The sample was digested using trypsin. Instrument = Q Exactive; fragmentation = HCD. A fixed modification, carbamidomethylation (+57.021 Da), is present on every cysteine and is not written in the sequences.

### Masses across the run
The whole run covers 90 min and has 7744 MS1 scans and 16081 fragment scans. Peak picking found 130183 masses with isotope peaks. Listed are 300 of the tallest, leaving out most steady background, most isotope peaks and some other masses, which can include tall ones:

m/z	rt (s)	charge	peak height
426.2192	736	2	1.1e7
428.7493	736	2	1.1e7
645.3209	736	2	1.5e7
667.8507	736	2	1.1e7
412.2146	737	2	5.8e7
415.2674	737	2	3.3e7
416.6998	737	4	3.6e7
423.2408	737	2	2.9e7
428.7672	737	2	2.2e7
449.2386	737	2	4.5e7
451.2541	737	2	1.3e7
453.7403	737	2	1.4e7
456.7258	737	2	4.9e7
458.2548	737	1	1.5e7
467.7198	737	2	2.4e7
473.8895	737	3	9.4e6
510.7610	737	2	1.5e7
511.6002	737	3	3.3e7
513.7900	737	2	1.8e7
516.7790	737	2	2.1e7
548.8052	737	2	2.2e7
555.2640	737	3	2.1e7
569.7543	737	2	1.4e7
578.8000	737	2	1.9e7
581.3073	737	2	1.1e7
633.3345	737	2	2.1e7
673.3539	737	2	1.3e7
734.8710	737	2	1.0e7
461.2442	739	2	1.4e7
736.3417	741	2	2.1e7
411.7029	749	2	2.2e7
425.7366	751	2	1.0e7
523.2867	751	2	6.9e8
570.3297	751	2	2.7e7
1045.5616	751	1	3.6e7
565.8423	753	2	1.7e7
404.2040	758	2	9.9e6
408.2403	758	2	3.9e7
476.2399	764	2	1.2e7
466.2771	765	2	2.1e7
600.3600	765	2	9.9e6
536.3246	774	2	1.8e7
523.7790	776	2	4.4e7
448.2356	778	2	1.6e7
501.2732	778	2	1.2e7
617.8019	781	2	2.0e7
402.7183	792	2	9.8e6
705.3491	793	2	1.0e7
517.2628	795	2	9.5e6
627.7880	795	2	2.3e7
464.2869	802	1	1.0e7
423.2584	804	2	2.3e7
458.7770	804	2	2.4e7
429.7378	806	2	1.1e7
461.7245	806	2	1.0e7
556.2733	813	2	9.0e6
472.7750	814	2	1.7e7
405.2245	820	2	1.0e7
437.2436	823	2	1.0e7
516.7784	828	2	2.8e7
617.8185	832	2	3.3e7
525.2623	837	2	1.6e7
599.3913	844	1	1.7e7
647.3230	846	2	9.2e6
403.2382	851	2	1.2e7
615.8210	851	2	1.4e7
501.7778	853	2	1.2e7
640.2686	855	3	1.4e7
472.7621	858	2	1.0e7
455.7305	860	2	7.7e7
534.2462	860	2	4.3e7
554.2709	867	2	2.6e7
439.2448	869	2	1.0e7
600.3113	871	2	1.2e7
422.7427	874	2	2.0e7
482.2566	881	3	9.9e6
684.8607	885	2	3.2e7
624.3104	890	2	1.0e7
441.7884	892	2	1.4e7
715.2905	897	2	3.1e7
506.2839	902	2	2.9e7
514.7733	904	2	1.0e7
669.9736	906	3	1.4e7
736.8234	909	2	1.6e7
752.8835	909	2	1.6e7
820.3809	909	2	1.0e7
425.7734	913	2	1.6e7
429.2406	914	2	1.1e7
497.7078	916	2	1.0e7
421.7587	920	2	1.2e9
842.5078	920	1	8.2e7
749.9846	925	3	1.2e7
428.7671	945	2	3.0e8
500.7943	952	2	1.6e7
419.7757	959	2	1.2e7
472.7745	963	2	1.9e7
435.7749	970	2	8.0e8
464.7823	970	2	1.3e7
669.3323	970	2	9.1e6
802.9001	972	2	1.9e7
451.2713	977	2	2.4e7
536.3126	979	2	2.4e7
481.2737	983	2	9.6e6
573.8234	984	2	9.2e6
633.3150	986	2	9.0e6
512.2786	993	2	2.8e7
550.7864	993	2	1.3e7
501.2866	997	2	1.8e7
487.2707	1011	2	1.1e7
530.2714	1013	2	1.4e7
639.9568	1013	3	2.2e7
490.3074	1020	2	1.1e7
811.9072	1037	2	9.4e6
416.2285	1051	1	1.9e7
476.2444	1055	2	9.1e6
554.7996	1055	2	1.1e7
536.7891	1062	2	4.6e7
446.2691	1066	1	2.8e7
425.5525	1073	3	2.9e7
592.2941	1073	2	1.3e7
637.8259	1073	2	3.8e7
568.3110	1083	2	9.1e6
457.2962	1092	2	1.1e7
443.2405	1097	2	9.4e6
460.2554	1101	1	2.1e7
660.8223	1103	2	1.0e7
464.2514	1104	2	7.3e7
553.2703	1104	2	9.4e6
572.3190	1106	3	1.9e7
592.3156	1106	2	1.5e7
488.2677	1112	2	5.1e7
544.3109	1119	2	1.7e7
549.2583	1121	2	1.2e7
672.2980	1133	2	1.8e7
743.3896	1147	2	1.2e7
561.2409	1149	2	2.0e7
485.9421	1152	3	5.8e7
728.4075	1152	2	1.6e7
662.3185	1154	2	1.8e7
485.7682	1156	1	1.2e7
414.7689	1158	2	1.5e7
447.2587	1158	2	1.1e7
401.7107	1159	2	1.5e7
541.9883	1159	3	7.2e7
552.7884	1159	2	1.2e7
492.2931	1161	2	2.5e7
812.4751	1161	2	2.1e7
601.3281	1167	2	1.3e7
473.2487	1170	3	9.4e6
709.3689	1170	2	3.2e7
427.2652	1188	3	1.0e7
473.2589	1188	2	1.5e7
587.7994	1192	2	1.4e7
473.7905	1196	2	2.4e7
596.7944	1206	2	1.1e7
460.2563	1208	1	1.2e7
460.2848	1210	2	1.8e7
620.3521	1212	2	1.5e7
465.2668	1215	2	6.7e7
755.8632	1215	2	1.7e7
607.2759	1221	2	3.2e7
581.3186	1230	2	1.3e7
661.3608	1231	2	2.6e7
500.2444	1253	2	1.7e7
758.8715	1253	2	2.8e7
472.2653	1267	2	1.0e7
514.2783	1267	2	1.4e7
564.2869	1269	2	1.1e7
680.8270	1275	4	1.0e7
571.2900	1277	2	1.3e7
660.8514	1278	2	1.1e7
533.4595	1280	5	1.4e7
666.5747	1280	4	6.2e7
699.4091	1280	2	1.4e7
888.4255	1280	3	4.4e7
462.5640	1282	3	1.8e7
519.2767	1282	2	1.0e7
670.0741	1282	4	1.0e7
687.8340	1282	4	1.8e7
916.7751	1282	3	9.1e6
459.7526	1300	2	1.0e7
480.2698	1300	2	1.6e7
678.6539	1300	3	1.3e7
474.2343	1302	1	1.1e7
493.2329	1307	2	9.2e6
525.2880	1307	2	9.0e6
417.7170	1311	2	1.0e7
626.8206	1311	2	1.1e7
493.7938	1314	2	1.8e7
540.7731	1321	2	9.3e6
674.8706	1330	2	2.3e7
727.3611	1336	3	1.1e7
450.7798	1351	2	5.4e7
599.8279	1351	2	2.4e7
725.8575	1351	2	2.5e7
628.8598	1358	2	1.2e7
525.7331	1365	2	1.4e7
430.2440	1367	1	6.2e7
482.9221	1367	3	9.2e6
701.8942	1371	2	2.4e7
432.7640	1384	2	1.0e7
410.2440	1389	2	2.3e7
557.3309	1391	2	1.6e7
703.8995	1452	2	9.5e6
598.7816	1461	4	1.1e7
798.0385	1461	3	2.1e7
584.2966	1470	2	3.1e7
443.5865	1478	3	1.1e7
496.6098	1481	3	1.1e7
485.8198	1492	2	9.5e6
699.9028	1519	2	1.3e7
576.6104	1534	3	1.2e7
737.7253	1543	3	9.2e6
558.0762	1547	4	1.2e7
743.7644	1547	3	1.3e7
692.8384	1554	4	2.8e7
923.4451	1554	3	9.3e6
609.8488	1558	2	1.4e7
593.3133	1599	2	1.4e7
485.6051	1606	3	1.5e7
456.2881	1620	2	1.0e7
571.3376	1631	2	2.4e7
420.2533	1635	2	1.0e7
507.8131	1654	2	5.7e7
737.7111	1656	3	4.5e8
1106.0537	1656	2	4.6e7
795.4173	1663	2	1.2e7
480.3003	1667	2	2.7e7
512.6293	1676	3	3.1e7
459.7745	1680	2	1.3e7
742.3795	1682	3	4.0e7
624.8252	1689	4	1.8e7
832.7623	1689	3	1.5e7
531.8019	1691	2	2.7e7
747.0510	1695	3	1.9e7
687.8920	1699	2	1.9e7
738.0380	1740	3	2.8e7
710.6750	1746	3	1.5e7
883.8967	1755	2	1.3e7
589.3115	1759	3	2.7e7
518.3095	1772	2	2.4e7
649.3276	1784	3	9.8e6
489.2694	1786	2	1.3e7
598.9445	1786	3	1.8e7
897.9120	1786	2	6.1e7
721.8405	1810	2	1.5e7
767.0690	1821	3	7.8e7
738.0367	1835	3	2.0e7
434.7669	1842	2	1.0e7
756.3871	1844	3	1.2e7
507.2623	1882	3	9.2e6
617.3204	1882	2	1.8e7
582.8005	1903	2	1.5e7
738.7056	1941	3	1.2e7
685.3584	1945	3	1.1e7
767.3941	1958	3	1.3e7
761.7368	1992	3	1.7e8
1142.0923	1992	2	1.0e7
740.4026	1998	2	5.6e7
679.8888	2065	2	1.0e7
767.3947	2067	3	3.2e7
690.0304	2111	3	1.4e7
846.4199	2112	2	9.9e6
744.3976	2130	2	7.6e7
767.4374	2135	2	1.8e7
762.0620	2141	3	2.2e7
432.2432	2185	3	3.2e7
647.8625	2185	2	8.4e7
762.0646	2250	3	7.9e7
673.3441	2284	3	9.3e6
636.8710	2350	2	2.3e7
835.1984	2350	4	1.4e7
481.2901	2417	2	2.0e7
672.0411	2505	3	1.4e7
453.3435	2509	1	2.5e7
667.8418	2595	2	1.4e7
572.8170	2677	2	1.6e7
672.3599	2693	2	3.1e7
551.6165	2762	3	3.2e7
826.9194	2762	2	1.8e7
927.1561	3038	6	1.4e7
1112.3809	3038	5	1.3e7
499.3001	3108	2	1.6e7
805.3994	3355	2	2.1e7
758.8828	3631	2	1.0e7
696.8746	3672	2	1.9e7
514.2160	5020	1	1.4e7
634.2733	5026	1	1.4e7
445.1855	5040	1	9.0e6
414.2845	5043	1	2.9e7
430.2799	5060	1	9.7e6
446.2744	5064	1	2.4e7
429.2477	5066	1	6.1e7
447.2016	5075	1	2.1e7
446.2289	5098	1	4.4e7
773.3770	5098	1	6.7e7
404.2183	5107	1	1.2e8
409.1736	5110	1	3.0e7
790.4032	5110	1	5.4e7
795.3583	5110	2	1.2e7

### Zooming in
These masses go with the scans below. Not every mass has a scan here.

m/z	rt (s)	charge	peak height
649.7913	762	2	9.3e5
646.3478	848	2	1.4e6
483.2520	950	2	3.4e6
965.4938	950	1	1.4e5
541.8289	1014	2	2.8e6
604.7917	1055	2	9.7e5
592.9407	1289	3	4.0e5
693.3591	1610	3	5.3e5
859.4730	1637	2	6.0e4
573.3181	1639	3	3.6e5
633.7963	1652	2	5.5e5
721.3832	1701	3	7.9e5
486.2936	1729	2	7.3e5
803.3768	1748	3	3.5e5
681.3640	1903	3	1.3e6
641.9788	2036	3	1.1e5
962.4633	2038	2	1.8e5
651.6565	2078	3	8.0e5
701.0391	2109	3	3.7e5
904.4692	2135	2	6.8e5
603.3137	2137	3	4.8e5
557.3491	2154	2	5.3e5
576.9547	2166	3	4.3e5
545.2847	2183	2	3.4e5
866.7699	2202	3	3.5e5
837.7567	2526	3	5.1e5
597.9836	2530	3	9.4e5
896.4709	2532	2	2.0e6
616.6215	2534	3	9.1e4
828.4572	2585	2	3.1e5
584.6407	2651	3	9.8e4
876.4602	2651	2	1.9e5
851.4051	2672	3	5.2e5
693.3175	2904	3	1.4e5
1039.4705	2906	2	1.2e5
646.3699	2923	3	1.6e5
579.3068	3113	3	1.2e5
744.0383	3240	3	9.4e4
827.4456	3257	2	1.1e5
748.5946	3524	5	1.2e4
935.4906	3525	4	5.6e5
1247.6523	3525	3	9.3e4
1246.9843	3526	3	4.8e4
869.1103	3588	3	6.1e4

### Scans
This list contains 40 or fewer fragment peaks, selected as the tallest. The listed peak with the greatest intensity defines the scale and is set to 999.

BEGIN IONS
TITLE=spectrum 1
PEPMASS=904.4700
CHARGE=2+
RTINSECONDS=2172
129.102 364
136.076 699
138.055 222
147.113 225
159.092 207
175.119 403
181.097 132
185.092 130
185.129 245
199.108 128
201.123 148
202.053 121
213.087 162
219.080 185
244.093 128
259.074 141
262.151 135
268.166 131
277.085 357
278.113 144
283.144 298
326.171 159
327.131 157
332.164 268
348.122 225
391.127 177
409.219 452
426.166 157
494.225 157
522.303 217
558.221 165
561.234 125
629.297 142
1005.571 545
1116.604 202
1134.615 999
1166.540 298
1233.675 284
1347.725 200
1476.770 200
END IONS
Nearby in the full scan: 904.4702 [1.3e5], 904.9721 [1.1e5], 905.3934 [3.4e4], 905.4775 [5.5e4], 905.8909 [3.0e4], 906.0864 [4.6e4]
Suggested sequence: LAM[Oxidation]ENVETPTALIFSR (very high, 98%)
Fragment annotation: y1 = 175.119; y2 = 262.151; y3 = 409.219; y4 = 522.303; y9 = 1005.571; y10 = 1134.615; y11 = 1233.675; y12 = 1347.725; y13 = 1476.770; b2 = 185.129; b3 = 332.164; y10-H2O = 1116.604; b3-CH4SO = 268.166; b5-NH3 = 558.221; internal-TP-H2O = 181.097; internal-TP = 199.108; internal-AM[Oxidation] = 219.080; internal-EN = 244.093; internal-M[Oxidation]E-H2O = 259.074; internal-M[Oxidation]E = 277.085; internal-AM[Oxidation]E = 348.122; internal-M[Oxidation]EN = 391.127

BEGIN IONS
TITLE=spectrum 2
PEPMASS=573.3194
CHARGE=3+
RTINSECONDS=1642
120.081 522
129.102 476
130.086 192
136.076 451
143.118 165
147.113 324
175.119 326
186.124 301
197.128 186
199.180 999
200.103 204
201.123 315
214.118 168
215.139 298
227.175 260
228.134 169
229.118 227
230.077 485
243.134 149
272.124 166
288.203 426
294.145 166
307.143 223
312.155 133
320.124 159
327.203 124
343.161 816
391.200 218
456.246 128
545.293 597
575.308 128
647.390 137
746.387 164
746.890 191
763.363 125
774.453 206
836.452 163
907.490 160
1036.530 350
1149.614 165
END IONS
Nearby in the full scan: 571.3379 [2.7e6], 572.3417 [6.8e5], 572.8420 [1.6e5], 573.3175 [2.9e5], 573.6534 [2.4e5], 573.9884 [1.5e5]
Suggested sequence: LLNDLIEAYKPTAEK (very high, 99%)
Fragment annotation: y1 = 147.113; y5 = 545.293; y7 = 836.452; y8 = 907.490; y9 = 1036.530; y10 = 1149.614; y10^2+ = 575.308; y13^2+ = 746.387; b2 = 227.175; b4 = 456.246; y1-H2O = 129.102; y1-NH3 = 130.086; a2 = 199.180; internal-KPT = 327.203; internal-LND = 343.161; imm. Y = 136.076; y13^2+ iso1 = 746.890

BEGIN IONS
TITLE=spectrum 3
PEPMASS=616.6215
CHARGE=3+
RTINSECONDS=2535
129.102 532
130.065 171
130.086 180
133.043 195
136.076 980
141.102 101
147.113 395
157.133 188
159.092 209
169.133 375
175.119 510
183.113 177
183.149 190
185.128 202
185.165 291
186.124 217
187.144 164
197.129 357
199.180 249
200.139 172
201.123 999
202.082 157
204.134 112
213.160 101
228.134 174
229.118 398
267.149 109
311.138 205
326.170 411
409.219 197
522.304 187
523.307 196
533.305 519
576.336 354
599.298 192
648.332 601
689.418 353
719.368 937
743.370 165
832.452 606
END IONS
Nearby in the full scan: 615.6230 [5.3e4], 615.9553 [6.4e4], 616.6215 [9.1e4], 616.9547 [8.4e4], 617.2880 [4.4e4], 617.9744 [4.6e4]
Suggested sequence: N[Deamidated]GDGSPVECVIADSTIGR (moderate, 75%)
Fragment annotation: y1 = 175.119; y5 = 533.305; y6 = 648.332; y7 = 719.368; y8 = 832.452; y14-H2O^2+ = 743.370; internal-PVE = 326.170; imm. C(cam) = 133.043

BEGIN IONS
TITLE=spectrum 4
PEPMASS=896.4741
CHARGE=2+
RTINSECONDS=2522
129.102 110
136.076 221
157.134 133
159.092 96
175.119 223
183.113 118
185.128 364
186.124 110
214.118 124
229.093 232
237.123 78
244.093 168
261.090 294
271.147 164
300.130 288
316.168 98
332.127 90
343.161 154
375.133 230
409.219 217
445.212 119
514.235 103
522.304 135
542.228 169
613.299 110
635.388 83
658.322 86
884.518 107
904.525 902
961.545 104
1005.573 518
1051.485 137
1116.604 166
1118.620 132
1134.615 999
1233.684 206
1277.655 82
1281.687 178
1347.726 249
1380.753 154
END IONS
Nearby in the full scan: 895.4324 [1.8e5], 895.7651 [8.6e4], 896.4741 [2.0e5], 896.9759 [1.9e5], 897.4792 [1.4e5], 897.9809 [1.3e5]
Against scan 1, the neutral mass is about 15.99 Da lighter. The peaks in common include that scan's b2, y1, y3, y4, y9, y10, y11 and y12. Moved by the same mass: scan 1's b3 to 316.168.
Suggested sequence: LAMENVETPTALIFSR (very high, 99%)
Fragment annotation: y1 = 175.119; y3 = 409.219; y4 = 522.304; y5 = 635.388; y8 = 904.525; y9 = 1005.573; y10 = 1134.615; y11 = 1233.684; y12 = 1347.726; b2 = 185.128; b3 = 316.168; b4 = 445.212; b6 = 658.322; y10-H2O = 1116.604; b5-NH3 = 542.228; a2 = 157.134; internal-NV-CO = 186.124; internal-NV = 214.118; internal-EN = 244.093; internal-ME = 261.090; internal-AME = 332.127; internal-ENV = 343.161; internal-MEN = 375.133

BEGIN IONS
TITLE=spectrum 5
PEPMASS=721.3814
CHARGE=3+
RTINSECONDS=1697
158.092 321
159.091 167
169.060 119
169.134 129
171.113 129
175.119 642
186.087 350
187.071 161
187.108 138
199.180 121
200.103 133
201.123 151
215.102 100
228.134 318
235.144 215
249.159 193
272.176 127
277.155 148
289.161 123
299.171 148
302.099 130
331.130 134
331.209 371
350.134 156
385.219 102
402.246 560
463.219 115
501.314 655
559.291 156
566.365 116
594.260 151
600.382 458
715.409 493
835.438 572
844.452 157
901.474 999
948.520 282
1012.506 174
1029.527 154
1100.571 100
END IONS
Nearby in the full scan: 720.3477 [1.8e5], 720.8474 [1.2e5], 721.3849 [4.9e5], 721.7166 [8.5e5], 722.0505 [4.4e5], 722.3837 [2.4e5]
Suggested sequence: KLMGEYLINAQGEDVVAGVR (high, 90%)
Fragment annotation: y1 = 175.119; y3 = 331.209; y4 = 402.246; y5 = 501.314; y6 = 600.382; y7 = 715.409; y8 = 844.452; y9 = 901.474; y10 = 1029.527; y11 = 1100.571; b5 = 559.291; b7 = 835.438; b8 = 948.520; y1-NH3 = 158.092; y4-NH3 = 385.219; y10-NH3 = 1012.506; internal-GE-H2O = 169.060; internal-VA = 171.113; internal-NA = 186.087; internal-GE = 187.071; internal-DV-CO = 187.108; internal-AQ = 200.103; internal-DV = 215.102; internal-IN = 228.134; internal-YL-CO = 249.159; internal-YL = 277.155; internal-INA = 299.171; internal-GED = 302.099; internal-GEY = 350.134; internal-GEYL = 463.219

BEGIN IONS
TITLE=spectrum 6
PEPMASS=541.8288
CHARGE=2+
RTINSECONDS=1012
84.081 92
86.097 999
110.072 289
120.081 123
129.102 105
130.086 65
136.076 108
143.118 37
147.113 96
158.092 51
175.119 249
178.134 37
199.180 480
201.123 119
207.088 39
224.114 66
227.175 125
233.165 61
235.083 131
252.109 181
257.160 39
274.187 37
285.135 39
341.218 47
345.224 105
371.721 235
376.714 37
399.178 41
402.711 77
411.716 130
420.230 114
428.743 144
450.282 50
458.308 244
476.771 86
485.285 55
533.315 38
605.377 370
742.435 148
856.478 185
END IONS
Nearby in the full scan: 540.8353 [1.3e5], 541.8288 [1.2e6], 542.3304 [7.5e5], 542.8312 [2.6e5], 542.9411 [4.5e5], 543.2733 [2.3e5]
Suggested sequence: LINHFIAVR (very high, 99%)
Fragment annotation: y1 = 175.119; y2 = 274.187; y3 = 345.224; y4 = 458.308; y5 = 605.377; y6 = 742.435; y6^2+ = 371.721; y7 = 856.478; y7^2+ = 428.743; y8^2+ = 485.285; b2 = 227.175; b3 = 341.218; y1-NH3 = 158.092; y2-NH3 = 257.160; y7-NH3^2+ = 420.230; y8-NH3^2+ = 476.771; a2 = 199.180; precursor-NH3^2+ = 533.315; internal-NH-CO = 224.114; internal-NH = 252.109; internal-HF = 285.135; internal-NHF = 399.178; imm. L/I = 86.097; imm. H = 110.072; imm. F = 120.081

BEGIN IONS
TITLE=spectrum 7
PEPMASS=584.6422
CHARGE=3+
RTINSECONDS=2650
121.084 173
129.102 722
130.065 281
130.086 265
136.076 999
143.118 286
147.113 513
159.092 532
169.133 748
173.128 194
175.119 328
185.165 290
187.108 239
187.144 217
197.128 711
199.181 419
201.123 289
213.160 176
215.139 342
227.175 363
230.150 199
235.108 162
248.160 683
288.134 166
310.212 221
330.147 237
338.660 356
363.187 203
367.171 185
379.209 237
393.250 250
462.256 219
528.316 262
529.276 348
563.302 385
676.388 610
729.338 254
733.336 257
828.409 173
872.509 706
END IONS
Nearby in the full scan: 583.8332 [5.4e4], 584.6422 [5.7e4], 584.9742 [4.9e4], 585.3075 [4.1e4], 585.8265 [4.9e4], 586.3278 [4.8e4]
Suggested sequence: WTLQM[Oxidation]GFPVITVDTK (very high, 99%)
Fragment annotation: y1 = 147.113; y2 = 248.160; y3 = 363.187; y4 = 462.256; y5 = 563.302; y6 = 676.388; y8 = 872.509; b2 = 288.134; b4 = 529.276; b6 = 733.336; y1-H2O = 129.102; y1-NH3 = 130.086; y2-H2O = 230.150; internal-PVI = 310.212; imm. W = 159.092

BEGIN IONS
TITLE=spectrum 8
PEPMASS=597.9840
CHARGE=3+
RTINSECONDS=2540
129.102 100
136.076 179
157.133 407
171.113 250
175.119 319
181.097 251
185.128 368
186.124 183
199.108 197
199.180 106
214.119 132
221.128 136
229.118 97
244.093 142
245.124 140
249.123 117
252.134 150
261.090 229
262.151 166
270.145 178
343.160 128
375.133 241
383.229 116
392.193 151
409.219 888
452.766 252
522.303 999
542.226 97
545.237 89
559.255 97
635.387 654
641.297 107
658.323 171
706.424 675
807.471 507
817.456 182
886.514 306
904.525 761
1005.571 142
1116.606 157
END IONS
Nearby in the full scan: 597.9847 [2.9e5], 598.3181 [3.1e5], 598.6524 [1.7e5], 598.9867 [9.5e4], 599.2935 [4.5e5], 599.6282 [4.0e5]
Same neutral mass as scan 4, in a different charge state and at about the same time. The peaks in common include that scan's b2, b6, y1, y3, y4, y5, y8 and y9.
Suggested sequence: LAMENVETPTALIFSR (very high, 99%)
Fragment annotation: y1 = 175.119; y2 = 262.151; y3 = 409.219; y4 = 522.303; y5 = 635.387; y6 = 706.424; y7 = 807.471; y8 = 904.525; y8^2+ = 452.766; y9 = 1005.571; b2 = 185.128; b5 = 559.255; b6 = 658.323; y2-NH3 = 245.124; y3-NH3 = 392.193; y8-H2O = 886.514; y10-H2O = 1116.606; b5-NH3 = 542.226; b6-NH3 = 641.297; a2 = 157.133; internal-TP-CO = 171.113; internal-TP-H2O = 181.097; internal-NV-CO = 186.124; internal-TP = 199.108; internal-NV = 214.119; internal-VE = 229.118; internal-EN = 244.093; internal-PTA-H2O = 252.134; internal-ME = 261.090; internal-PTA = 270.145; internal-ENV = 343.160; internal-MEN = 375.133; internal-PTAL = 383.229

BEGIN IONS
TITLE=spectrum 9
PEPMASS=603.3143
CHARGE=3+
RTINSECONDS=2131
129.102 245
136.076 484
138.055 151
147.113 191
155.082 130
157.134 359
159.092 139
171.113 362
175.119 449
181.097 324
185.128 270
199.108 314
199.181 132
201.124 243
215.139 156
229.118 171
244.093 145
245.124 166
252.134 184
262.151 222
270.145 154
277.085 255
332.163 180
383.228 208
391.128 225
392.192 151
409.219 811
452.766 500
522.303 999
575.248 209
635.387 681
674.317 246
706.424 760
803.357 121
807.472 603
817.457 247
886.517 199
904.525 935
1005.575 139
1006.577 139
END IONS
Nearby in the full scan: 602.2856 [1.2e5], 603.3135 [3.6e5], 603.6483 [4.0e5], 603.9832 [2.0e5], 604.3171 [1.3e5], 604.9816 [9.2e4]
Same neutral mass as scan 1, in a different charge state. The peaks in common include scan 1's b2, b3, y1, y2, y3, y4 and y9.
Suggested sequence: LAM[Oxidation]ENVETPTALIFSR (low, 55%); LAM[Oxidation]ENIDTPTALIFSR (low, 45%)
Fragment annotation for the leading candidate: y1 = 175.119; y2 = 262.151; y3 = 409.219; y4 = 522.303; y5 = 635.387; y6 = 706.424; y7 = 807.472; y8 = 904.525; y8^2+ = 452.766; y9 = 1005.575; b2 = 185.128; b3 = 332.163; b5 = 575.248; b6 = 674.317; b7 = 803.357; y2-NH3 = 245.124; y3-NH3 = 392.192; y8-H2O = 886.517; a2 = 157.134; internal-TP-CO = 171.113; internal-TP-H2O = 181.097; internal-TP = 199.108; internal-VE-CO = 201.124; internal-VE = 229.118; internal-EN = 244.093; internal-PTA-H2O = 252.134; internal-PTA = 270.145; internal-M[Oxidation]E = 277.085; internal-PTAL = 383.228; internal-M[Oxidation]EN = 391.128; y9 iso1 = 1006.577

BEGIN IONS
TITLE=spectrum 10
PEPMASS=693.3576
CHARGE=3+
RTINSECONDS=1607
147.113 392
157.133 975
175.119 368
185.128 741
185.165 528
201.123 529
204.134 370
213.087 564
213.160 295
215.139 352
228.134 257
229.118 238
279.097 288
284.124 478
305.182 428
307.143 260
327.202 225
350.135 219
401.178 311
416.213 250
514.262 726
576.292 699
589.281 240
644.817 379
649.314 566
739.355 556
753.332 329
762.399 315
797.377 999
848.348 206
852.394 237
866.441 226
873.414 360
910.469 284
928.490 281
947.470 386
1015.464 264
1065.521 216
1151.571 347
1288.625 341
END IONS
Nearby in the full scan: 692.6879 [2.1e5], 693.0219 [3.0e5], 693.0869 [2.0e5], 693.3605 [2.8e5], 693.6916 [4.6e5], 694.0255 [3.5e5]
Suggested sequence: LAYDITLHNQFISEQTGK (very high, 99%)
Fragment annotation: y1 = 147.113; y2 = 204.134; y3 = 305.182; y6 = 649.314; y7 = 762.399; y10 = 1151.571; y11 = 1288.625; y11^2+ = 644.817; y16^2+ = 947.470; b2 = 185.128; y4-NH3 = 416.213; a2 = 157.133; internal-AYD = 350.135

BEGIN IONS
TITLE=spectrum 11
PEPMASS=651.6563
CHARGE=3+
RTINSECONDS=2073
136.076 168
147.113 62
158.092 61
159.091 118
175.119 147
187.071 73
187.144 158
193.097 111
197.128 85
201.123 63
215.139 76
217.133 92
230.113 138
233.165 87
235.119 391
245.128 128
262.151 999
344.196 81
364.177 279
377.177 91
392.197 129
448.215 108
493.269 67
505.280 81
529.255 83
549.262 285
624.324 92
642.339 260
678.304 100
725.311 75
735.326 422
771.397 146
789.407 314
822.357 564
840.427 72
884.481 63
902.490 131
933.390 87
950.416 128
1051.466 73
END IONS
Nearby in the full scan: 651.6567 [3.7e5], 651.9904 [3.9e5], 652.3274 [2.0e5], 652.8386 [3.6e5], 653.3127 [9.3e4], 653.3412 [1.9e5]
Suggested sequence: HPFFIFLTQSGETADSR (very high, 99%)
Fragment annotation: y1 = 175.119; y2 = 262.151; y3 = 377.177; y4 = 448.215; y5 = 549.262; y6 = 678.304; y7 = 735.326; y8 = 822.357; y9 = 950.416; y10 = 1051.466; b2 = 235.119; b4 = 529.255; b5 = 642.339; b6 = 789.407; b7 = 902.490; y1-NH3 = 158.092; y9-NH3 = 933.390; b3-H2O = 364.177; b5-H2O = 624.324; b6-H2O = 771.397; b7-H2O = 884.481; b8-H2O^2+ = 493.269; internal-GE = 187.071; internal-LT-CO = 187.144; internal-LT-H2O = 197.128; internal-LT = 215.139; internal-PF-CO = 217.133; internal-TQ = 230.113; internal-PF = 245.128; internal-PFF = 392.197; internal-PFFI = 505.280

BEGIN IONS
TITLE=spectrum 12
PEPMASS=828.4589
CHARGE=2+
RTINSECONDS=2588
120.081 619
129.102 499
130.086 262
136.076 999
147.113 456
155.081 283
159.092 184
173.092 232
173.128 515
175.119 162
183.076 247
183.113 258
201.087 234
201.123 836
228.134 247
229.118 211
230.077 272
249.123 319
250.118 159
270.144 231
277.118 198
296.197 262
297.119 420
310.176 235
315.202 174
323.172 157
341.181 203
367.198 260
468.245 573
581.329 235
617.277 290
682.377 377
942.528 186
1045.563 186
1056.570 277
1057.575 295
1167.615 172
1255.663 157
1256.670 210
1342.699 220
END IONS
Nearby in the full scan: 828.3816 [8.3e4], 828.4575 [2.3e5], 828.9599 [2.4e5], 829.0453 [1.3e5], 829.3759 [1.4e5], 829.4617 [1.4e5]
Suggested sequence: LSLSAQNLFTITGYK (very high, 99%)
Fragment annotation: y1 = 147.113; y2 = 310.176; y3 = 367.198; y4 = 468.245; y5 = 581.329; y6 = 682.377; y8 = 942.528; y9 = 1056.570; y11 = 1255.663; y12 = 1342.699; b2 = 201.123; y1-H2O = 129.102; y1-NH3 = 130.086; b2-H2O = 183.113; b3-H2O = 296.197; b10-H2O = 1057.575; a2 = 173.128; internal-NL = 228.134; internal-FT = 249.123; imm. F = 120.081; imm. Y = 136.076; y11 iso1 = 1256.670

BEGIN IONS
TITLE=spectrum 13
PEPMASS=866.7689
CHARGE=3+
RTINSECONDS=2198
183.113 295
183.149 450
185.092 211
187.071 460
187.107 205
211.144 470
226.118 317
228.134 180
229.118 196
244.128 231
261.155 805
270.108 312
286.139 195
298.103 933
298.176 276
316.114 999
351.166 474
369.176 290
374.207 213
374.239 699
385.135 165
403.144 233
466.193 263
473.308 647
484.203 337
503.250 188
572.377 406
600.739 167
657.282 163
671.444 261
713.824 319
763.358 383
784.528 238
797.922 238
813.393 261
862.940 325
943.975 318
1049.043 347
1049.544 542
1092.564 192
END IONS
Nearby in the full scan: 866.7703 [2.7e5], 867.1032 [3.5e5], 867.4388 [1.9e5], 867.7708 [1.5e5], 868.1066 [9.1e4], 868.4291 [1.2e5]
Suggested sequence: EGEVSPLYECGDNNHLLVVVLNK (very high, 99%)
Fragment annotation: y2 = 261.155; y3 = 374.239; y4 = 473.308; y5 = 572.377; y6 = 671.444; y7 = 784.528; y14^2+ = 797.922; y16^2+ = 943.975; y18^2+ = 1049.043; y19^2+ = 1092.564; b2 = 187.071; b3 = 316.114; y2-NH3 = 244.128; b3-H2O = 298.103; b5-H2O = 484.203; internal-PL-CO = 183.149; internal-SP = 185.092; internal-VS = 187.107; internal-PL = 211.144; internal-LN = 228.134; internal-EV = 229.118; internal-GEV = 286.139; internal-SPL = 298.176; internal-PLY = 374.207; internal-PLYE = 503.250; y18^2+ iso1 = 1049.544

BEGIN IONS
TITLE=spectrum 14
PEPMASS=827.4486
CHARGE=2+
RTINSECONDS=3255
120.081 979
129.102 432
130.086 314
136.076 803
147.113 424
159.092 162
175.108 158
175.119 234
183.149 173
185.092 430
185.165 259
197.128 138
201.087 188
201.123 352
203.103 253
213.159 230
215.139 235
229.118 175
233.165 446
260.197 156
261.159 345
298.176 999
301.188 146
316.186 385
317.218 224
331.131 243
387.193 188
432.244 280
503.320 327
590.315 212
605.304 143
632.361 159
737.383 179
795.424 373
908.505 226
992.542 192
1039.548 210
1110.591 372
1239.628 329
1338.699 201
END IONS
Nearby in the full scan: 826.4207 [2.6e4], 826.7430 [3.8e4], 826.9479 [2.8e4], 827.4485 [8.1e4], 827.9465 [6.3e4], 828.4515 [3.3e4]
Suggested sequence: TTLVEAM[Oxidation]LFESGVIK (high, 90%)
Fragment annotation: y1 = 147.113; y2 = 260.197; y5 = 503.320; y6 = 632.361; y9 = 1039.548; y10 = 1110.591; y11 = 1239.628; y12 = 1338.699; b2 = 203.103; b3 = 316.186; y1-H2O = 129.102; y1-NH3 = 130.086; b2-H2O = 185.092; b3-H2O = 298.176; a2 = 175.108; internal-LV-CO = 185.165; internal-TL-H2O = 197.128; internal-EA = 201.087; internal-VE-CO = 201.123; internal-LV = 213.159; internal-TL = 215.139; internal-VE = 229.118; internal-LF-CO = 233.165; internal-LF = 261.159; imm. F = 120.081

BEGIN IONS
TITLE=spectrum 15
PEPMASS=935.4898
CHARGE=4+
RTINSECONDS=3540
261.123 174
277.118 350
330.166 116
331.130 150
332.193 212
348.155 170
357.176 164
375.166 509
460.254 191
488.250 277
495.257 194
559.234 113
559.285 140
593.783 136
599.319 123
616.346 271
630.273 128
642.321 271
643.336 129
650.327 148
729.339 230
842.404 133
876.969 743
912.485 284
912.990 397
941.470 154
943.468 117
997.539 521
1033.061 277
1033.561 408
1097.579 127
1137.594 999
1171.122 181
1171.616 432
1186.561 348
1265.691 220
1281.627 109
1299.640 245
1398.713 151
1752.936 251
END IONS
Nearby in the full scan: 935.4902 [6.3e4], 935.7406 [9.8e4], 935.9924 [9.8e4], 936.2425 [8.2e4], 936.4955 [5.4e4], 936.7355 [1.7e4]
Suggested sequence: DKEADAVTLDAGLVFEAGLAPYNLKPVVAEFYGQK (very high, 99%)
Fragment annotation: y3 = 332.193; y4 = 495.257; y5 = 642.321; y7 = 842.404; y8 = 941.470; y10 = 1137.594; y11 = 1265.691; y15 = 1752.936; y15^2+ = 876.969; y16^2+ = 912.485; y18^2+ = 997.539; y19^2+ = 1033.061; y20^2+ = 1097.579; y21^2+ = 1171.122; b5 = 559.234; b6 = 630.273; b7 = 729.339; b9 = 943.468; b12 = 1186.561; b12^2+ = 593.783; b13 = 1299.640; b13^2+ = 650.327; b14 = 1398.713; b13-H2O = 1281.627; internal-PY = 261.123; internal-FE = 277.118; internal-TLD = 330.166; internal-FEA = 348.155; internal-ADAV = 357.176; internal-PYN = 375.166; internal-PYNL = 488.250; internal-PYNLK = 616.346; y16^2+ iso1 = 912.990; y19^2+ iso1 = 1033.561; y21^2+ iso1 = 1171.616

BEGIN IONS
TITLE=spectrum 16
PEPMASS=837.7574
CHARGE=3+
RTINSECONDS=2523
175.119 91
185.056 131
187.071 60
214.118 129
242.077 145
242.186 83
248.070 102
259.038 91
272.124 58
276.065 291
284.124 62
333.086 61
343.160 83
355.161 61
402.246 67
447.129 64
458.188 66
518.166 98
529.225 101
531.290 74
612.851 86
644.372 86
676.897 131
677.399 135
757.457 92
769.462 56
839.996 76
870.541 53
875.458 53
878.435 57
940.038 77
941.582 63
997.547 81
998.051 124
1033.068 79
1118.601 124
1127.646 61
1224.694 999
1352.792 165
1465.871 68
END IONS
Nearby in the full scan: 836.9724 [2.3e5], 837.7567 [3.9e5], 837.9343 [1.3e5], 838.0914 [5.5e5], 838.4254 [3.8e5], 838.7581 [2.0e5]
Suggested sequence: DCGNADAEAAALKPGEALLLENLR (very high, 99%)
Fragment annotation: y1 = 175.119; y3 = 402.246; y4 = 531.290; y5 = 644.372; y6 = 757.457; y7 = 870.541; y8 = 941.582; y10 = 1127.646; y11 = 1224.694; y11^2+ = 612.851; y12 = 1352.792; y12^2+ = 676.897; y13 = 1465.871; y16^2+ = 839.996; y18^2+ = 940.038; y19^2+ = 997.547; y20^2+ = 1033.068; y22^2+ = 1118.601; b2 = 276.065; b3 = 333.086; b4 = 447.129; b5 = 518.166; a2 = 248.070; internal-AD = 187.071; internal-AAA = 214.118; internal-LK = 242.186; internal-AEA = 272.124; internal-PGE = 284.124; internal-AEAA = 343.160; internal-PGEA = 355.161; y12^2+ iso1 = 677.399; y19^2+ iso1 = 998.051

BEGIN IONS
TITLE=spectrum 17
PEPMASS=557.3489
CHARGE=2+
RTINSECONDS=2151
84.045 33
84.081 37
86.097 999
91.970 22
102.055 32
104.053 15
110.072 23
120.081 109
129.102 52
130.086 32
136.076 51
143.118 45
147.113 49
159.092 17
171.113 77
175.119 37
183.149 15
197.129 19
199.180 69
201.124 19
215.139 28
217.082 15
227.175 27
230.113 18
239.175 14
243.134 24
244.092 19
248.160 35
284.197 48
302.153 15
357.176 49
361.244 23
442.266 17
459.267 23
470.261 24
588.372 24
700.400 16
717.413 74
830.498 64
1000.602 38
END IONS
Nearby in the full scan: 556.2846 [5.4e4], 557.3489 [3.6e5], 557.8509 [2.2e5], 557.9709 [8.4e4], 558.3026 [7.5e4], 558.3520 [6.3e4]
Suggested sequence: IGIIENLLTK (very high, 99%)
Fragment annotation: y1 = 147.113; y2 = 248.160; y3 = 361.244; y5 = 588.372; y6 = 717.413; y7 = 830.498; y9 = 1000.602; b2 = 171.113; b3 = 284.197; y1-H2O = 129.102; y1-NH3 = 130.086; a2 = 143.118; internal-LT-H2O = 197.129; internal-II-CO = 199.180; internal-LT = 215.139; internal-II = 227.175; internal-IE = 243.134; internal-EN = 244.092; internal-IEN = 357.176; internal-NLLT = 442.266; internal-IIEN = 470.261; imm. E-H2O = 84.045; imm. K-NH3 = 84.081; imm. L/I = 86.097; imm. E = 102.055

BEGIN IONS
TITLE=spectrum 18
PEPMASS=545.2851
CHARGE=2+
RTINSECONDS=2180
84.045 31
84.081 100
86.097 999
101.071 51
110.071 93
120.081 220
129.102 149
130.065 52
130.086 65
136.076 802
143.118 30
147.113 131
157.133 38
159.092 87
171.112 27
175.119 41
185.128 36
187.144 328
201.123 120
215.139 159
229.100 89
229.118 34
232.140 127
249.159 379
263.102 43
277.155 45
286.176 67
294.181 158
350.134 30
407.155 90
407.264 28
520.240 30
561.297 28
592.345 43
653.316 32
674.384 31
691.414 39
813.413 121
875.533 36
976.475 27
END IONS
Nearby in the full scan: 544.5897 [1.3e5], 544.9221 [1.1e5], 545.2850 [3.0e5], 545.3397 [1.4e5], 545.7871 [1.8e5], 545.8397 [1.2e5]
Suggested sequence: LYGSFDIFK (very high, 99%)
Fragment annotation: y1 = 147.113; y2 = 294.181; y3 = 407.264; y7 = 813.413; y8 = 976.475; b2 = 277.155; y1-H2O = 129.102; y1-NH3 = 130.086; a2 = 249.159; internal-DI-CO = 201.123; internal-DI = 229.118; internal-FD = 263.102; internal-SFD = 350.134; internal-GSFD = 407.155; imm. K-NH3 = 84.081; imm. L/I = 86.097; imm. F = 120.081; imm. Y = 136.076

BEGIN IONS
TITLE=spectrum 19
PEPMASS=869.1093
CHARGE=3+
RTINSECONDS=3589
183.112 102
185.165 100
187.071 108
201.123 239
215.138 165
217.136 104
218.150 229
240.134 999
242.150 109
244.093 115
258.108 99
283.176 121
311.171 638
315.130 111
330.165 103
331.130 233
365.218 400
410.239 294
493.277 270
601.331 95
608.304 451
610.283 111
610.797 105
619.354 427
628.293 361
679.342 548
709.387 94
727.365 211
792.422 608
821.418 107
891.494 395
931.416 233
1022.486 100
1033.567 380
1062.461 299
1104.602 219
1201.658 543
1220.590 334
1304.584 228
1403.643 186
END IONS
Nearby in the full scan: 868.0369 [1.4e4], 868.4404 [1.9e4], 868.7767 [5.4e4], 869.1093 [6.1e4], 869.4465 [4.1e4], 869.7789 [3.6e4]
Suggested sequence: IGDDLQ[Deamidated]VGMMIEVPAAAVLADQFAK with an M+2 precursor (moderate, 65%); IGDDLQVGMMIEVPAAAVLADQFAK with an M+3 precursor (very low, 25%)
Fragment annotation for the leading candidate: y2 = 218.150; y3 = 365.218; y3^2+ = 183.112; y4 = 493.277; y5 = 608.304; y6 = 679.342; y7 = 792.422; y8 = 891.494; y10 = 1033.567; y11 = 1104.602; y12 = 1201.658; y12^2+ = 601.331; y2-NH3 = 201.123; internal-AD = 187.071; internal-PAA = 240.134; internal-AAV = 242.150; internal-DQ = 244.093; internal-PAAA = 311.171; internal-ADQ = 315.130; internal-PAAAV = 410.239

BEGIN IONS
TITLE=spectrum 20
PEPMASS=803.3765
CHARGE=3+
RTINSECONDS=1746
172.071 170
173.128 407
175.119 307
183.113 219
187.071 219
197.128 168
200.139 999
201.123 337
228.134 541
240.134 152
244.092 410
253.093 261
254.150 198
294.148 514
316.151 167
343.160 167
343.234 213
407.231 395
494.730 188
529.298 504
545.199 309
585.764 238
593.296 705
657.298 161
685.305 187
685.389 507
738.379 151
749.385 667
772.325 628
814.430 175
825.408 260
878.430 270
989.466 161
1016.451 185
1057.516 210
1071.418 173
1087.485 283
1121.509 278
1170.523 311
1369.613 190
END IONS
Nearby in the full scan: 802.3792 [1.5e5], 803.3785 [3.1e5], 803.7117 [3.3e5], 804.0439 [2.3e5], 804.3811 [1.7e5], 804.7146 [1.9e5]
Suggested sequence: NIYEHDPFATVDQEGVGELM[Oxidation]K (very high, 99%)
Fragment annotation: y2 = 294.148; y3 = 407.231; y5 = 593.296; y7 = 749.385; y8 = 878.430; y10 = 1121.509; b2 = 228.134; b5 = 657.298; b6 = 772.325; b8 = 1016.451; b9 = 1087.485; y3-CH4SO = 343.234; y5-CH4SO = 529.298; y7-CH4SO = 685.389; y8-CH4SO = 814.430; y9-NH3 = 989.466; y10-CH4SO = 1057.516; b10-H2O = 1170.523; b10-H2O^2+ = 585.764; a2 = 200.139; internal-TV-CO = 173.128; internal-TV-H2O = 183.113; internal-EG = 187.071; internal-TV = 201.123; internal-DQ = 244.092; internal-HD = 253.093; internal-TVD = 316.151; internal-VDQ = 343.160; internal-YEHD = 545.199

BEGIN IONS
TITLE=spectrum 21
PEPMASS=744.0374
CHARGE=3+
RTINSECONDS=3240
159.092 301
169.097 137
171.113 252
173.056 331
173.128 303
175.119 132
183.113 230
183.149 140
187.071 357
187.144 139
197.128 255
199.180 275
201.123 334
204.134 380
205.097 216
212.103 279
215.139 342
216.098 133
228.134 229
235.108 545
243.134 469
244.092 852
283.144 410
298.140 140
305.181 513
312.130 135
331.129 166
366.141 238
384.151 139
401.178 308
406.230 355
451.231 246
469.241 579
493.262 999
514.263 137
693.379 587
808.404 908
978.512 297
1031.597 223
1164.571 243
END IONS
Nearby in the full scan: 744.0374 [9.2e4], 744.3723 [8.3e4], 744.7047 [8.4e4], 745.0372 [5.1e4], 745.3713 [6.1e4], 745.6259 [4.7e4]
Suggested sequence: GGTNAILEYFGEGLDSISTTGK (very high, 99%)
Fragment annotation: y2 = 204.134; y3 = 305.181; y4 = 406.230; y5 = 493.262; y7 = 693.379; y8 = 808.404; y10 = 978.512; y12 = 1164.571; b3 = 216.098; b5 = 401.178; b6 = 514.263; b4-H2O = 312.130; b5-NH3 = 384.151; internal-GEG = 244.092

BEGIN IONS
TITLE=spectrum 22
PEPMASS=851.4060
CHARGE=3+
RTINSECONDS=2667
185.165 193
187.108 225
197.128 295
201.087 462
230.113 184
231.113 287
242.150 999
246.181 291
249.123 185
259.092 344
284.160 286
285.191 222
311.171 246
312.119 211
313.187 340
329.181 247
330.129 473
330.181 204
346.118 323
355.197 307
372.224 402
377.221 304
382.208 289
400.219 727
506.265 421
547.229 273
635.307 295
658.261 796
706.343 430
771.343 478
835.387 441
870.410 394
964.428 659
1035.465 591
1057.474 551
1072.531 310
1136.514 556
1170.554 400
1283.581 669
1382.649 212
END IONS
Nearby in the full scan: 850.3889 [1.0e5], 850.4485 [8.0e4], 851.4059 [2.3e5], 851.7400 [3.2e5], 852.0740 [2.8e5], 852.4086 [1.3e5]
Suggested sequence: GLAASPGSACGQIVFTAEEAEEMVK (very high, 99%)
Fragment annotation: y2 = 246.181; y3 = 377.221; y4 = 506.265; y5 = 635.307; y6 = 706.343; y7 = 835.387; y8 = 964.428; y9 = 1035.465; y10 = 1136.514; y11 = 1283.581; y12 = 1382.649; b3 = 242.150; b4 = 313.187; b5 = 400.219; b12 = 1057.474; b13 = 1170.554; b5-H2O = 382.208; a4 = 285.191; a5 = 372.224; internal-AE = 201.087; internal-AAS = 230.113; internal-FT-H2O = 231.113; internal-FT = 249.123; internal-EE = 259.092; internal-AEE-H2O = 312.119; internal-AEE = 330.129; internal-CGQ = 346.118

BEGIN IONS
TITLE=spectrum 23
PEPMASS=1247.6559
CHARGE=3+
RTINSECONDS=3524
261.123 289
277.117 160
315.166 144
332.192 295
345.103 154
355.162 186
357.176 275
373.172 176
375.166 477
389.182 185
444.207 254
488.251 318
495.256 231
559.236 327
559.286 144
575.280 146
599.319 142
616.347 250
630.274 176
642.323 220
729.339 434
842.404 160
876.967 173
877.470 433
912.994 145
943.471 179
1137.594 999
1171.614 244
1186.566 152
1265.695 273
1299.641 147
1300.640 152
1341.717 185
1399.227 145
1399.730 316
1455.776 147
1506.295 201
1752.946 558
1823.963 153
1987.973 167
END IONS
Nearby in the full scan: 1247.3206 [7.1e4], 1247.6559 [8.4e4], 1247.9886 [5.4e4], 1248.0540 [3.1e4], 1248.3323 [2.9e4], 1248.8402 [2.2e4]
Suggested sequence: DKEADAVTLDAGLVFEAGLAPYNLKPVVAEFYGQK with an M+2 precursor (low, 50%); DKEADAVTLDAGLVFEAGLAPYN[Deamidated]LKPVVAEFYGQK with an M+1 precursor (low, 50%)
Fragment annotation for the leading candidate: y3 = 332.192; y4 = 495.256; y5 = 642.323; y7 = 842.404; y10 = 1137.594; y11 = 1265.695; y15 = 1752.946; y15^2+ = 876.967; y16 = 1823.963; b3 = 373.172; b4 = 444.207; b5 = 559.236; b6 = 630.274; b7 = 729.339; b9 = 943.471; b12 = 1186.566; b13 = 1299.641; b27^2+ = 1399.730; y3-NH3 = 315.166; b3-H2O = 355.162; internal-PY = 261.123; internal-FE = 277.117; internal-ADAV = 357.176; internal-PYN = 375.166; internal-PYNL = 488.251; internal-PYNLK = 616.347; y15^2+ iso1 = 877.470; b13 iso1 = 1300.640

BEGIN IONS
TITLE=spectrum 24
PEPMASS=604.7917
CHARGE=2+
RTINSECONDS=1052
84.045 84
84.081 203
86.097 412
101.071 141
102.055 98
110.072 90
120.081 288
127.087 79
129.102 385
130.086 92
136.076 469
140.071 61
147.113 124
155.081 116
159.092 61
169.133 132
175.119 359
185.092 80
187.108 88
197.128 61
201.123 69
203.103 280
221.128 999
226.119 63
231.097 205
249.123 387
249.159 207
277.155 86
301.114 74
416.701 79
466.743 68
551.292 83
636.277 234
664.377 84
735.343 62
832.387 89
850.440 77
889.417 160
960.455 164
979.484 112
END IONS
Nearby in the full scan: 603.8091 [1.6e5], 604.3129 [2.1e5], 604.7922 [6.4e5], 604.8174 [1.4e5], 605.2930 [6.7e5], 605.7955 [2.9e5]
Suggested sequence: TFAGPVGSMADR (very high, 99%)
Fragment annotation: y1 = 175.119; y6 = 636.277; y7 = 735.343; y8 = 832.387; y8^2+ = 416.701; y9 = 889.417; y10 = 960.455; b2 = 249.123; a2 = 221.128; internal-GP-CO = 127.087; internal-GP = 155.081; internal-PV-CO = 169.133; internal-PV = 197.128; internal-AGP = 226.119; imm. F = 120.081

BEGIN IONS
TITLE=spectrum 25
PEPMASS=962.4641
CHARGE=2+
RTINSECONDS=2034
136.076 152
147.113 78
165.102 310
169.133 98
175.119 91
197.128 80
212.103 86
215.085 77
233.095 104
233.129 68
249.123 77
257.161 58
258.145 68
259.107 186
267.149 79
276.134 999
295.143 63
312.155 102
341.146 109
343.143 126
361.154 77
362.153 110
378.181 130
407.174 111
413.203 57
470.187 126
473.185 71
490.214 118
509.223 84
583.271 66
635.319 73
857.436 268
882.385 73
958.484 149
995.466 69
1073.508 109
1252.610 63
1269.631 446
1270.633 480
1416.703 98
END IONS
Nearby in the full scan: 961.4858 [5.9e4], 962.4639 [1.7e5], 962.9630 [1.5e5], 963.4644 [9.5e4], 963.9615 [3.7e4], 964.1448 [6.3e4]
Suggested sequence: FQMTFPVDTPNEEIQK (very high, 99%)
Fragment annotation: y1 = 147.113; y7 = 857.436; y8 = 958.484; y9 = 1073.508; y11 = 1269.631; y11^2+ = 635.319; y12 = 1416.703; b2 = 276.134; b3 = 407.174; y2-H2O = 257.161; y2-NH3 = 258.145; y11-NH3 = 1252.610; b2-NH3 = 259.107; b4-H2O = 490.214; internal-PV-CO = 169.133; internal-PV = 197.128; internal-PN = 212.103; internal-MT-H2O = 215.085; internal-MT = 233.095; internal-TF = 249.123; internal-PVD = 312.155; internal-PNE = 341.146; internal-QMT-H2O = 343.143; internal-QMT = 361.154; internal-PVDT = 413.203; internal-PNEE = 470.187; internal-PNEEI = 583.271; y11 iso1 = 1270.633

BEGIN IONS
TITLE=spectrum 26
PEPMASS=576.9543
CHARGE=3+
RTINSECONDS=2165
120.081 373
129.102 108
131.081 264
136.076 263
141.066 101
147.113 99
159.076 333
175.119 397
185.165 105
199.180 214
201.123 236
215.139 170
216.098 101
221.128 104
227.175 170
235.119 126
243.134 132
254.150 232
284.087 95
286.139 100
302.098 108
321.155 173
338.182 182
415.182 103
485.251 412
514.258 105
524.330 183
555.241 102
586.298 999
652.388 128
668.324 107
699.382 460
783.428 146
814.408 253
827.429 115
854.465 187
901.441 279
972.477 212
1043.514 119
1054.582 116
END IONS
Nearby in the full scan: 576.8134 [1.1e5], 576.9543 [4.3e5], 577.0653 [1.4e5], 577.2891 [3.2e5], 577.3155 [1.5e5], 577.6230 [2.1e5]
Suggested sequence: GTLEGDIAASDITFYR (very high, 99%)
Fragment annotation: y1 = 175.119; y2 = 338.182; y3 = 485.251; y4 = 586.298; y5 = 699.382; y6 = 814.408; y7 = 901.441; y8 = 972.477; y9 = 1043.514; b2 = 159.076; y2-NH3 = 321.155; b2-H2O = 141.066; b3-H2O = 254.150; b6-H2O = 555.241; b7-H2O = 668.324; a2 = 131.081; internal-TL = 215.139; internal-LE = 243.134; internal-EGD-H2O = 284.087; internal-GDI = 286.139; internal-EGD = 302.098; internal-LEGD = 415.182; imm. F = 120.081; imm. Y = 136.076

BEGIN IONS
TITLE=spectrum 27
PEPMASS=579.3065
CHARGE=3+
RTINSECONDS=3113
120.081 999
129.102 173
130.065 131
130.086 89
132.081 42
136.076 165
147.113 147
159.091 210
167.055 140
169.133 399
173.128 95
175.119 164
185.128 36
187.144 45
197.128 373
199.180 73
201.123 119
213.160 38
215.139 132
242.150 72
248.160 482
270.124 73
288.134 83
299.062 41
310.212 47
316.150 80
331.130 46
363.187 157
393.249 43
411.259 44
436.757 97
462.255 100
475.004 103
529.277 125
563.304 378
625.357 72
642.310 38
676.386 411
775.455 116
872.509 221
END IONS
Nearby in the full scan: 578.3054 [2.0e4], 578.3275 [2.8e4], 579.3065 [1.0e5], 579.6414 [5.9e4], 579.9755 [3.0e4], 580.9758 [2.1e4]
Compared with scan 7, this peptide measures about 16.01 Da lighter. Recurring here: scan 7's b4, y1, y2, y3, y4, y5, y6 and y8.
Suggested sequence: WTLQMGFPVITVDTK (very high, 99%)
Fragment annotation: y1 = 147.113; y2 = 248.160; y3 = 363.187; y4 = 462.255; y5 = 563.304; y6 = 676.386; y7 = 775.455; y8 = 872.509; y8^2+ = 436.757; b2 = 288.134; b4 = 529.277; y1-H2O = 129.102; y1-NH3 = 130.086; b2-H2O = 270.124; b5-H2O = 642.310; internal-PV-CO = 169.133; internal-TV-CO = 173.128; internal-TL-CO = 187.144; internal-PV = 197.128; internal-TV = 201.123; internal-VI = 213.160; internal-TL = 215.139; internal-LQ = 242.150; internal-PVI = 310.212; internal-TVD = 316.150; internal-PVIT = 411.259; internal-PVITVD = 625.357; imm. F = 120.081; imm. W = 159.091

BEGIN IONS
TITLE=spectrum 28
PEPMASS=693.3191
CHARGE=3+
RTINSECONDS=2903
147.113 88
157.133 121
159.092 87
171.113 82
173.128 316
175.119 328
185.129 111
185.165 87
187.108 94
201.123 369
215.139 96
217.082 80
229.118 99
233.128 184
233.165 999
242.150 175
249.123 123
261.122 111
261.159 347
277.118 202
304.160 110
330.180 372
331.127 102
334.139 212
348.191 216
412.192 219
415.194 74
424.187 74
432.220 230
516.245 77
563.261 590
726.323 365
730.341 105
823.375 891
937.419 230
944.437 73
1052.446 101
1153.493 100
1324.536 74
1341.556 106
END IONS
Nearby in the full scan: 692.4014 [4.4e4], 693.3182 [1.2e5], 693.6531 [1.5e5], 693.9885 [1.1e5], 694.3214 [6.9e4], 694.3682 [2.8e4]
Suggested sequence: FIAIFEGM[Oxidation]TDNPYMQER (very high, 99%)
Fragment annotation: y1 = 175.119; y2 = 304.160; y3 = 432.220; y4 = 563.261; y5 = 726.323; y6 = 823.375; y6^2+ = 412.192; y7 = 937.419; y8 = 1052.446; y9 = 1153.493; b2 = 261.159; y3-NH3 = 415.194; a2 = 233.165; internal-IA-CO = 157.133; internal-IA = 185.129; internal-TD = 217.082; internal-PY-CO = 233.128; internal-FE-CO = 249.123; internal-PY = 261.122; internal-FE = 277.118; internal-FEG = 334.139

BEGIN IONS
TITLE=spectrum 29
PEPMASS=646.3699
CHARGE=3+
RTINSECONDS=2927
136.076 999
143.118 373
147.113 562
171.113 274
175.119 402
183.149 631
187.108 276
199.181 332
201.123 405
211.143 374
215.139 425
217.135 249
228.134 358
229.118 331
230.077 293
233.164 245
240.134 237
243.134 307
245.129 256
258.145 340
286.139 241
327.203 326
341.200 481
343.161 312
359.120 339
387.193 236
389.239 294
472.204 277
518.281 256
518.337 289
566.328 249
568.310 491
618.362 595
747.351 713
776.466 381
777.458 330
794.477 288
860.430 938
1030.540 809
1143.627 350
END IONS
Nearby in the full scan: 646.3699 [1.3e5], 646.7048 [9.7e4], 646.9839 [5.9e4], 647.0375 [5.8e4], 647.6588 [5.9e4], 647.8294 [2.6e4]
Suggested sequence: QKDVLPILGIINDELEK (very high, 99%)
Fragment annotation: y1 = 147.113; y3 = 389.239; y4 = 518.281; y6 = 747.351; y7 = 860.430; y9 = 1030.540; y10 = 1143.627; b6^2+ = 341.200; b7 = 794.477; y2-H2O = 258.145; b2-NH3 = 240.134; b5-H2O = 566.328; b7-H2O = 776.466; internal-IND = 343.161; internal-NDE = 359.120; internal-INDE = 472.204

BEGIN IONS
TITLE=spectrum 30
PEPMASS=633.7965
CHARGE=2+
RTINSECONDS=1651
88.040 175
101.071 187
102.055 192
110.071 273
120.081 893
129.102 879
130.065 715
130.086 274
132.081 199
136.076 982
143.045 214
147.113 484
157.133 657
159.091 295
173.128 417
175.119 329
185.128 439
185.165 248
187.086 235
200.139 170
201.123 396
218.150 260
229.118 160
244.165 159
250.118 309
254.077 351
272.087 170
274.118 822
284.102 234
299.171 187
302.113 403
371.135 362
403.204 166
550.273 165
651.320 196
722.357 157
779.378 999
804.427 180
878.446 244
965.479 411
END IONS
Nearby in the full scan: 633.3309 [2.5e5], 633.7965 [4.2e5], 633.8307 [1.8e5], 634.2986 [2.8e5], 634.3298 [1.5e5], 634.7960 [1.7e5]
Suggested sequence: DWSVGATFGGNR (very high, 99%)
Fragment annotation: y1 = 175.119; y4 = 403.204; y5 = 550.273; y6 = 651.320; y7 = 722.357; y8 = 779.378; y9 = 878.446; y10 = 965.479; b2 = 302.113; b2-H2O = 284.102; b3-H2O = 371.135; a1 = 88.040; a2 = 274.118; imm. F = 120.081; imm. W = 159.091

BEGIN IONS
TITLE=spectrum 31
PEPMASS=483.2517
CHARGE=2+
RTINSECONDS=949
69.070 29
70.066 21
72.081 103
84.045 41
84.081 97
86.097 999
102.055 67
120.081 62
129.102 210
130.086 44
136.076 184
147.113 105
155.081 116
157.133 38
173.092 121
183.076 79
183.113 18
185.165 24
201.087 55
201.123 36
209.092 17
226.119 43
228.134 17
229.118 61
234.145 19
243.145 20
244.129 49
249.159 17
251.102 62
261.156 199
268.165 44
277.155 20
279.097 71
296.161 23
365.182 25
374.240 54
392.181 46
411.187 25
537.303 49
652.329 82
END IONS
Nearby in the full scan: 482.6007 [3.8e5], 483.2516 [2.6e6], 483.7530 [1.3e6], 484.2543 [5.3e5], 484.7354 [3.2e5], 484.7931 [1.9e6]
Suggested sequence: EAIDYLNK (very high, 99%)
Fragment annotation: y1 = 147.113; y2 = 261.156; y3 = 374.240; y4 = 537.303; y5 = 652.329; b2 = 201.087; y1-H2O = 129.102; y1-NH3 = 130.086; y2-H2O = 243.145; y2-NH3 = 244.129; b2-H2O = 183.076; b3-H2O = 296.161; b4-H2O = 411.187; a1 = 102.055; a2 = 173.092; internal-ID-CO = 201.123; internal-LN = 228.134; internal-ID = 229.118; internal-YL-CO = 249.159; internal-DY-CO = 251.102; internal-YL = 277.155; internal-DY = 279.097; internal-IDY = 392.181; imm. E-H2O = 84.045; imm. K-NH3 = 84.081; imm. L/I = 86.097; imm. Y = 136.076

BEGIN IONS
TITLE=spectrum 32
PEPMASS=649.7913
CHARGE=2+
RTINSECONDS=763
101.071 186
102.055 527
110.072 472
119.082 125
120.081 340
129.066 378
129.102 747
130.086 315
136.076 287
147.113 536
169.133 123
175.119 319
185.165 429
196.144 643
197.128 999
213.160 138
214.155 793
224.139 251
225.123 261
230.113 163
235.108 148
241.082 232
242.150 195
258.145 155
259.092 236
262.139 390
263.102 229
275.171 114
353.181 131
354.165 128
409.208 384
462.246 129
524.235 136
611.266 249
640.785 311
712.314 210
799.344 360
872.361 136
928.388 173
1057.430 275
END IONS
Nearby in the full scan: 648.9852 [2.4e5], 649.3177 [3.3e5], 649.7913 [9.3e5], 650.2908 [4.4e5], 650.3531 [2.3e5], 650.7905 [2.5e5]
Suggested sequence: QIEESTSDFDK (very high, 99%)
Fragment annotation: y1 = 147.113; y2 = 262.139; y3 = 409.208; y4 = 524.235; y5 = 611.266; y6 = 712.314; y7 = 799.344; y8 = 928.388; y9 = 1057.430; b2 = 242.150; y1-H2O = 129.102; y1-NH3 = 130.086; b2-H2O = 224.139; b2-NH3 = 225.123; b3-H2O = 353.181; b3-NH3 = 354.165; b8-H2O = 872.361; a1 = 101.071; a2 = 214.155; precursor-H2O^2+ = 640.785; internal-DF-CO = 235.108; internal-EE-H2O = 241.082; internal-EE = 259.092; internal-DF = 263.102; imm. E = 102.055; imm. F = 120.081

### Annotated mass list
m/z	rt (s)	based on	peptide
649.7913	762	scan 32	QIEESTSDFDK
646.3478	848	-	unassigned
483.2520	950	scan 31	EAIDYLNK
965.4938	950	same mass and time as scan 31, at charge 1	EAIDYLNK
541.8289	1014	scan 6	LINHFIAVR
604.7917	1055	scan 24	TFAGPVGSMADR
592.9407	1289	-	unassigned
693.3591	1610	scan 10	LAYDITLHNQFISEQTGK
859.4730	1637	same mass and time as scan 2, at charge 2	LLNDLIEAYKPTAEK
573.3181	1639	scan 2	LLNDLIEAYKPTAEK
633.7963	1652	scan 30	DWSVGATFGGNR
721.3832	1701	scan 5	KLMGEYLINAQGEDVVAGVR
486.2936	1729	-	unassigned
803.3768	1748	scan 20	NIYEHDPFATVDQEGVGELM[Oxidation]K
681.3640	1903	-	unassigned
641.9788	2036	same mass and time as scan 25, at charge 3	FQMTFPVDTPNEEIQK
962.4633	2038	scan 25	FQMTFPVDTPNEEIQK
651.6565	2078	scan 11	HPFFIFLTQSGETADSR
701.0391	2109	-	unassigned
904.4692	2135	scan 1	LAM[Oxidation]ENVETPTALIFSR
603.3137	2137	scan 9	LAM[Oxidation]ENVETPTALIFSR (uncertain)
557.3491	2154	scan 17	IGIIENLLTK
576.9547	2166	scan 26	GTLEGDIAASDITFYR
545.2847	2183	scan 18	LYGSFDIFK
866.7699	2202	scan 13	EGEVSPLYECGDNNHLLVVVLNK
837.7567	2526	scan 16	DCGNADAEAAALKPGEALLLENLR
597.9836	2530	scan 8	LAMENVETPTALIFSR
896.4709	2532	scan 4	LAMENVETPTALIFSR
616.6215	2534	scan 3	N[Deamidated]GDGSPVECVIADSTIGR (uncertain)
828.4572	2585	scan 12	LSLSAQNLFTITGYK
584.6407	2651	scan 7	WTLQM[Oxidation]GFPVITVDTK
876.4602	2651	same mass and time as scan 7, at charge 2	WTLQM[Oxidation]GFPVITVDTK
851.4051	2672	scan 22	GLAASPGSACGQIVFTAEEAEEMVK
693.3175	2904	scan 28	FIAIFEGM[Oxidation]TDNPYMQER
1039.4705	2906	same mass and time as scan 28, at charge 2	FIAIFEGM[Oxidation]TDNPYMQER
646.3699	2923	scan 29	QKDVLPILGIINDELEK
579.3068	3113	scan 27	WTLQMGFPVITVDTK
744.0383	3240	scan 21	GGTNAILEYFGEGLDSISTTGK
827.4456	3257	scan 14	TTLVEAM[Oxidation]LFESGVIK
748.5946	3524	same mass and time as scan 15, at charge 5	DKEADAVTLDAGLVFEAGLAPYNLKPVVAEFYGQK
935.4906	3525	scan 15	DKEADAVTLDAGLVFEAGLAPYNLKPVVAEFYGQK
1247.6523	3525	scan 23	DKEADAVTLDAGLVFEAGLAPYNLKPVVAEFYGQK with an M+2 precursor (uncertain)
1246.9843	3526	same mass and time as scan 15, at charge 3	DKEADAVTLDAGLVFEAGLAPYNLKPVVAEFYGQK
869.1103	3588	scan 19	IGDDLQ[Deamidated]VGMMIEVPAAAVLADQFAK with an M+2 precursor (uncertain)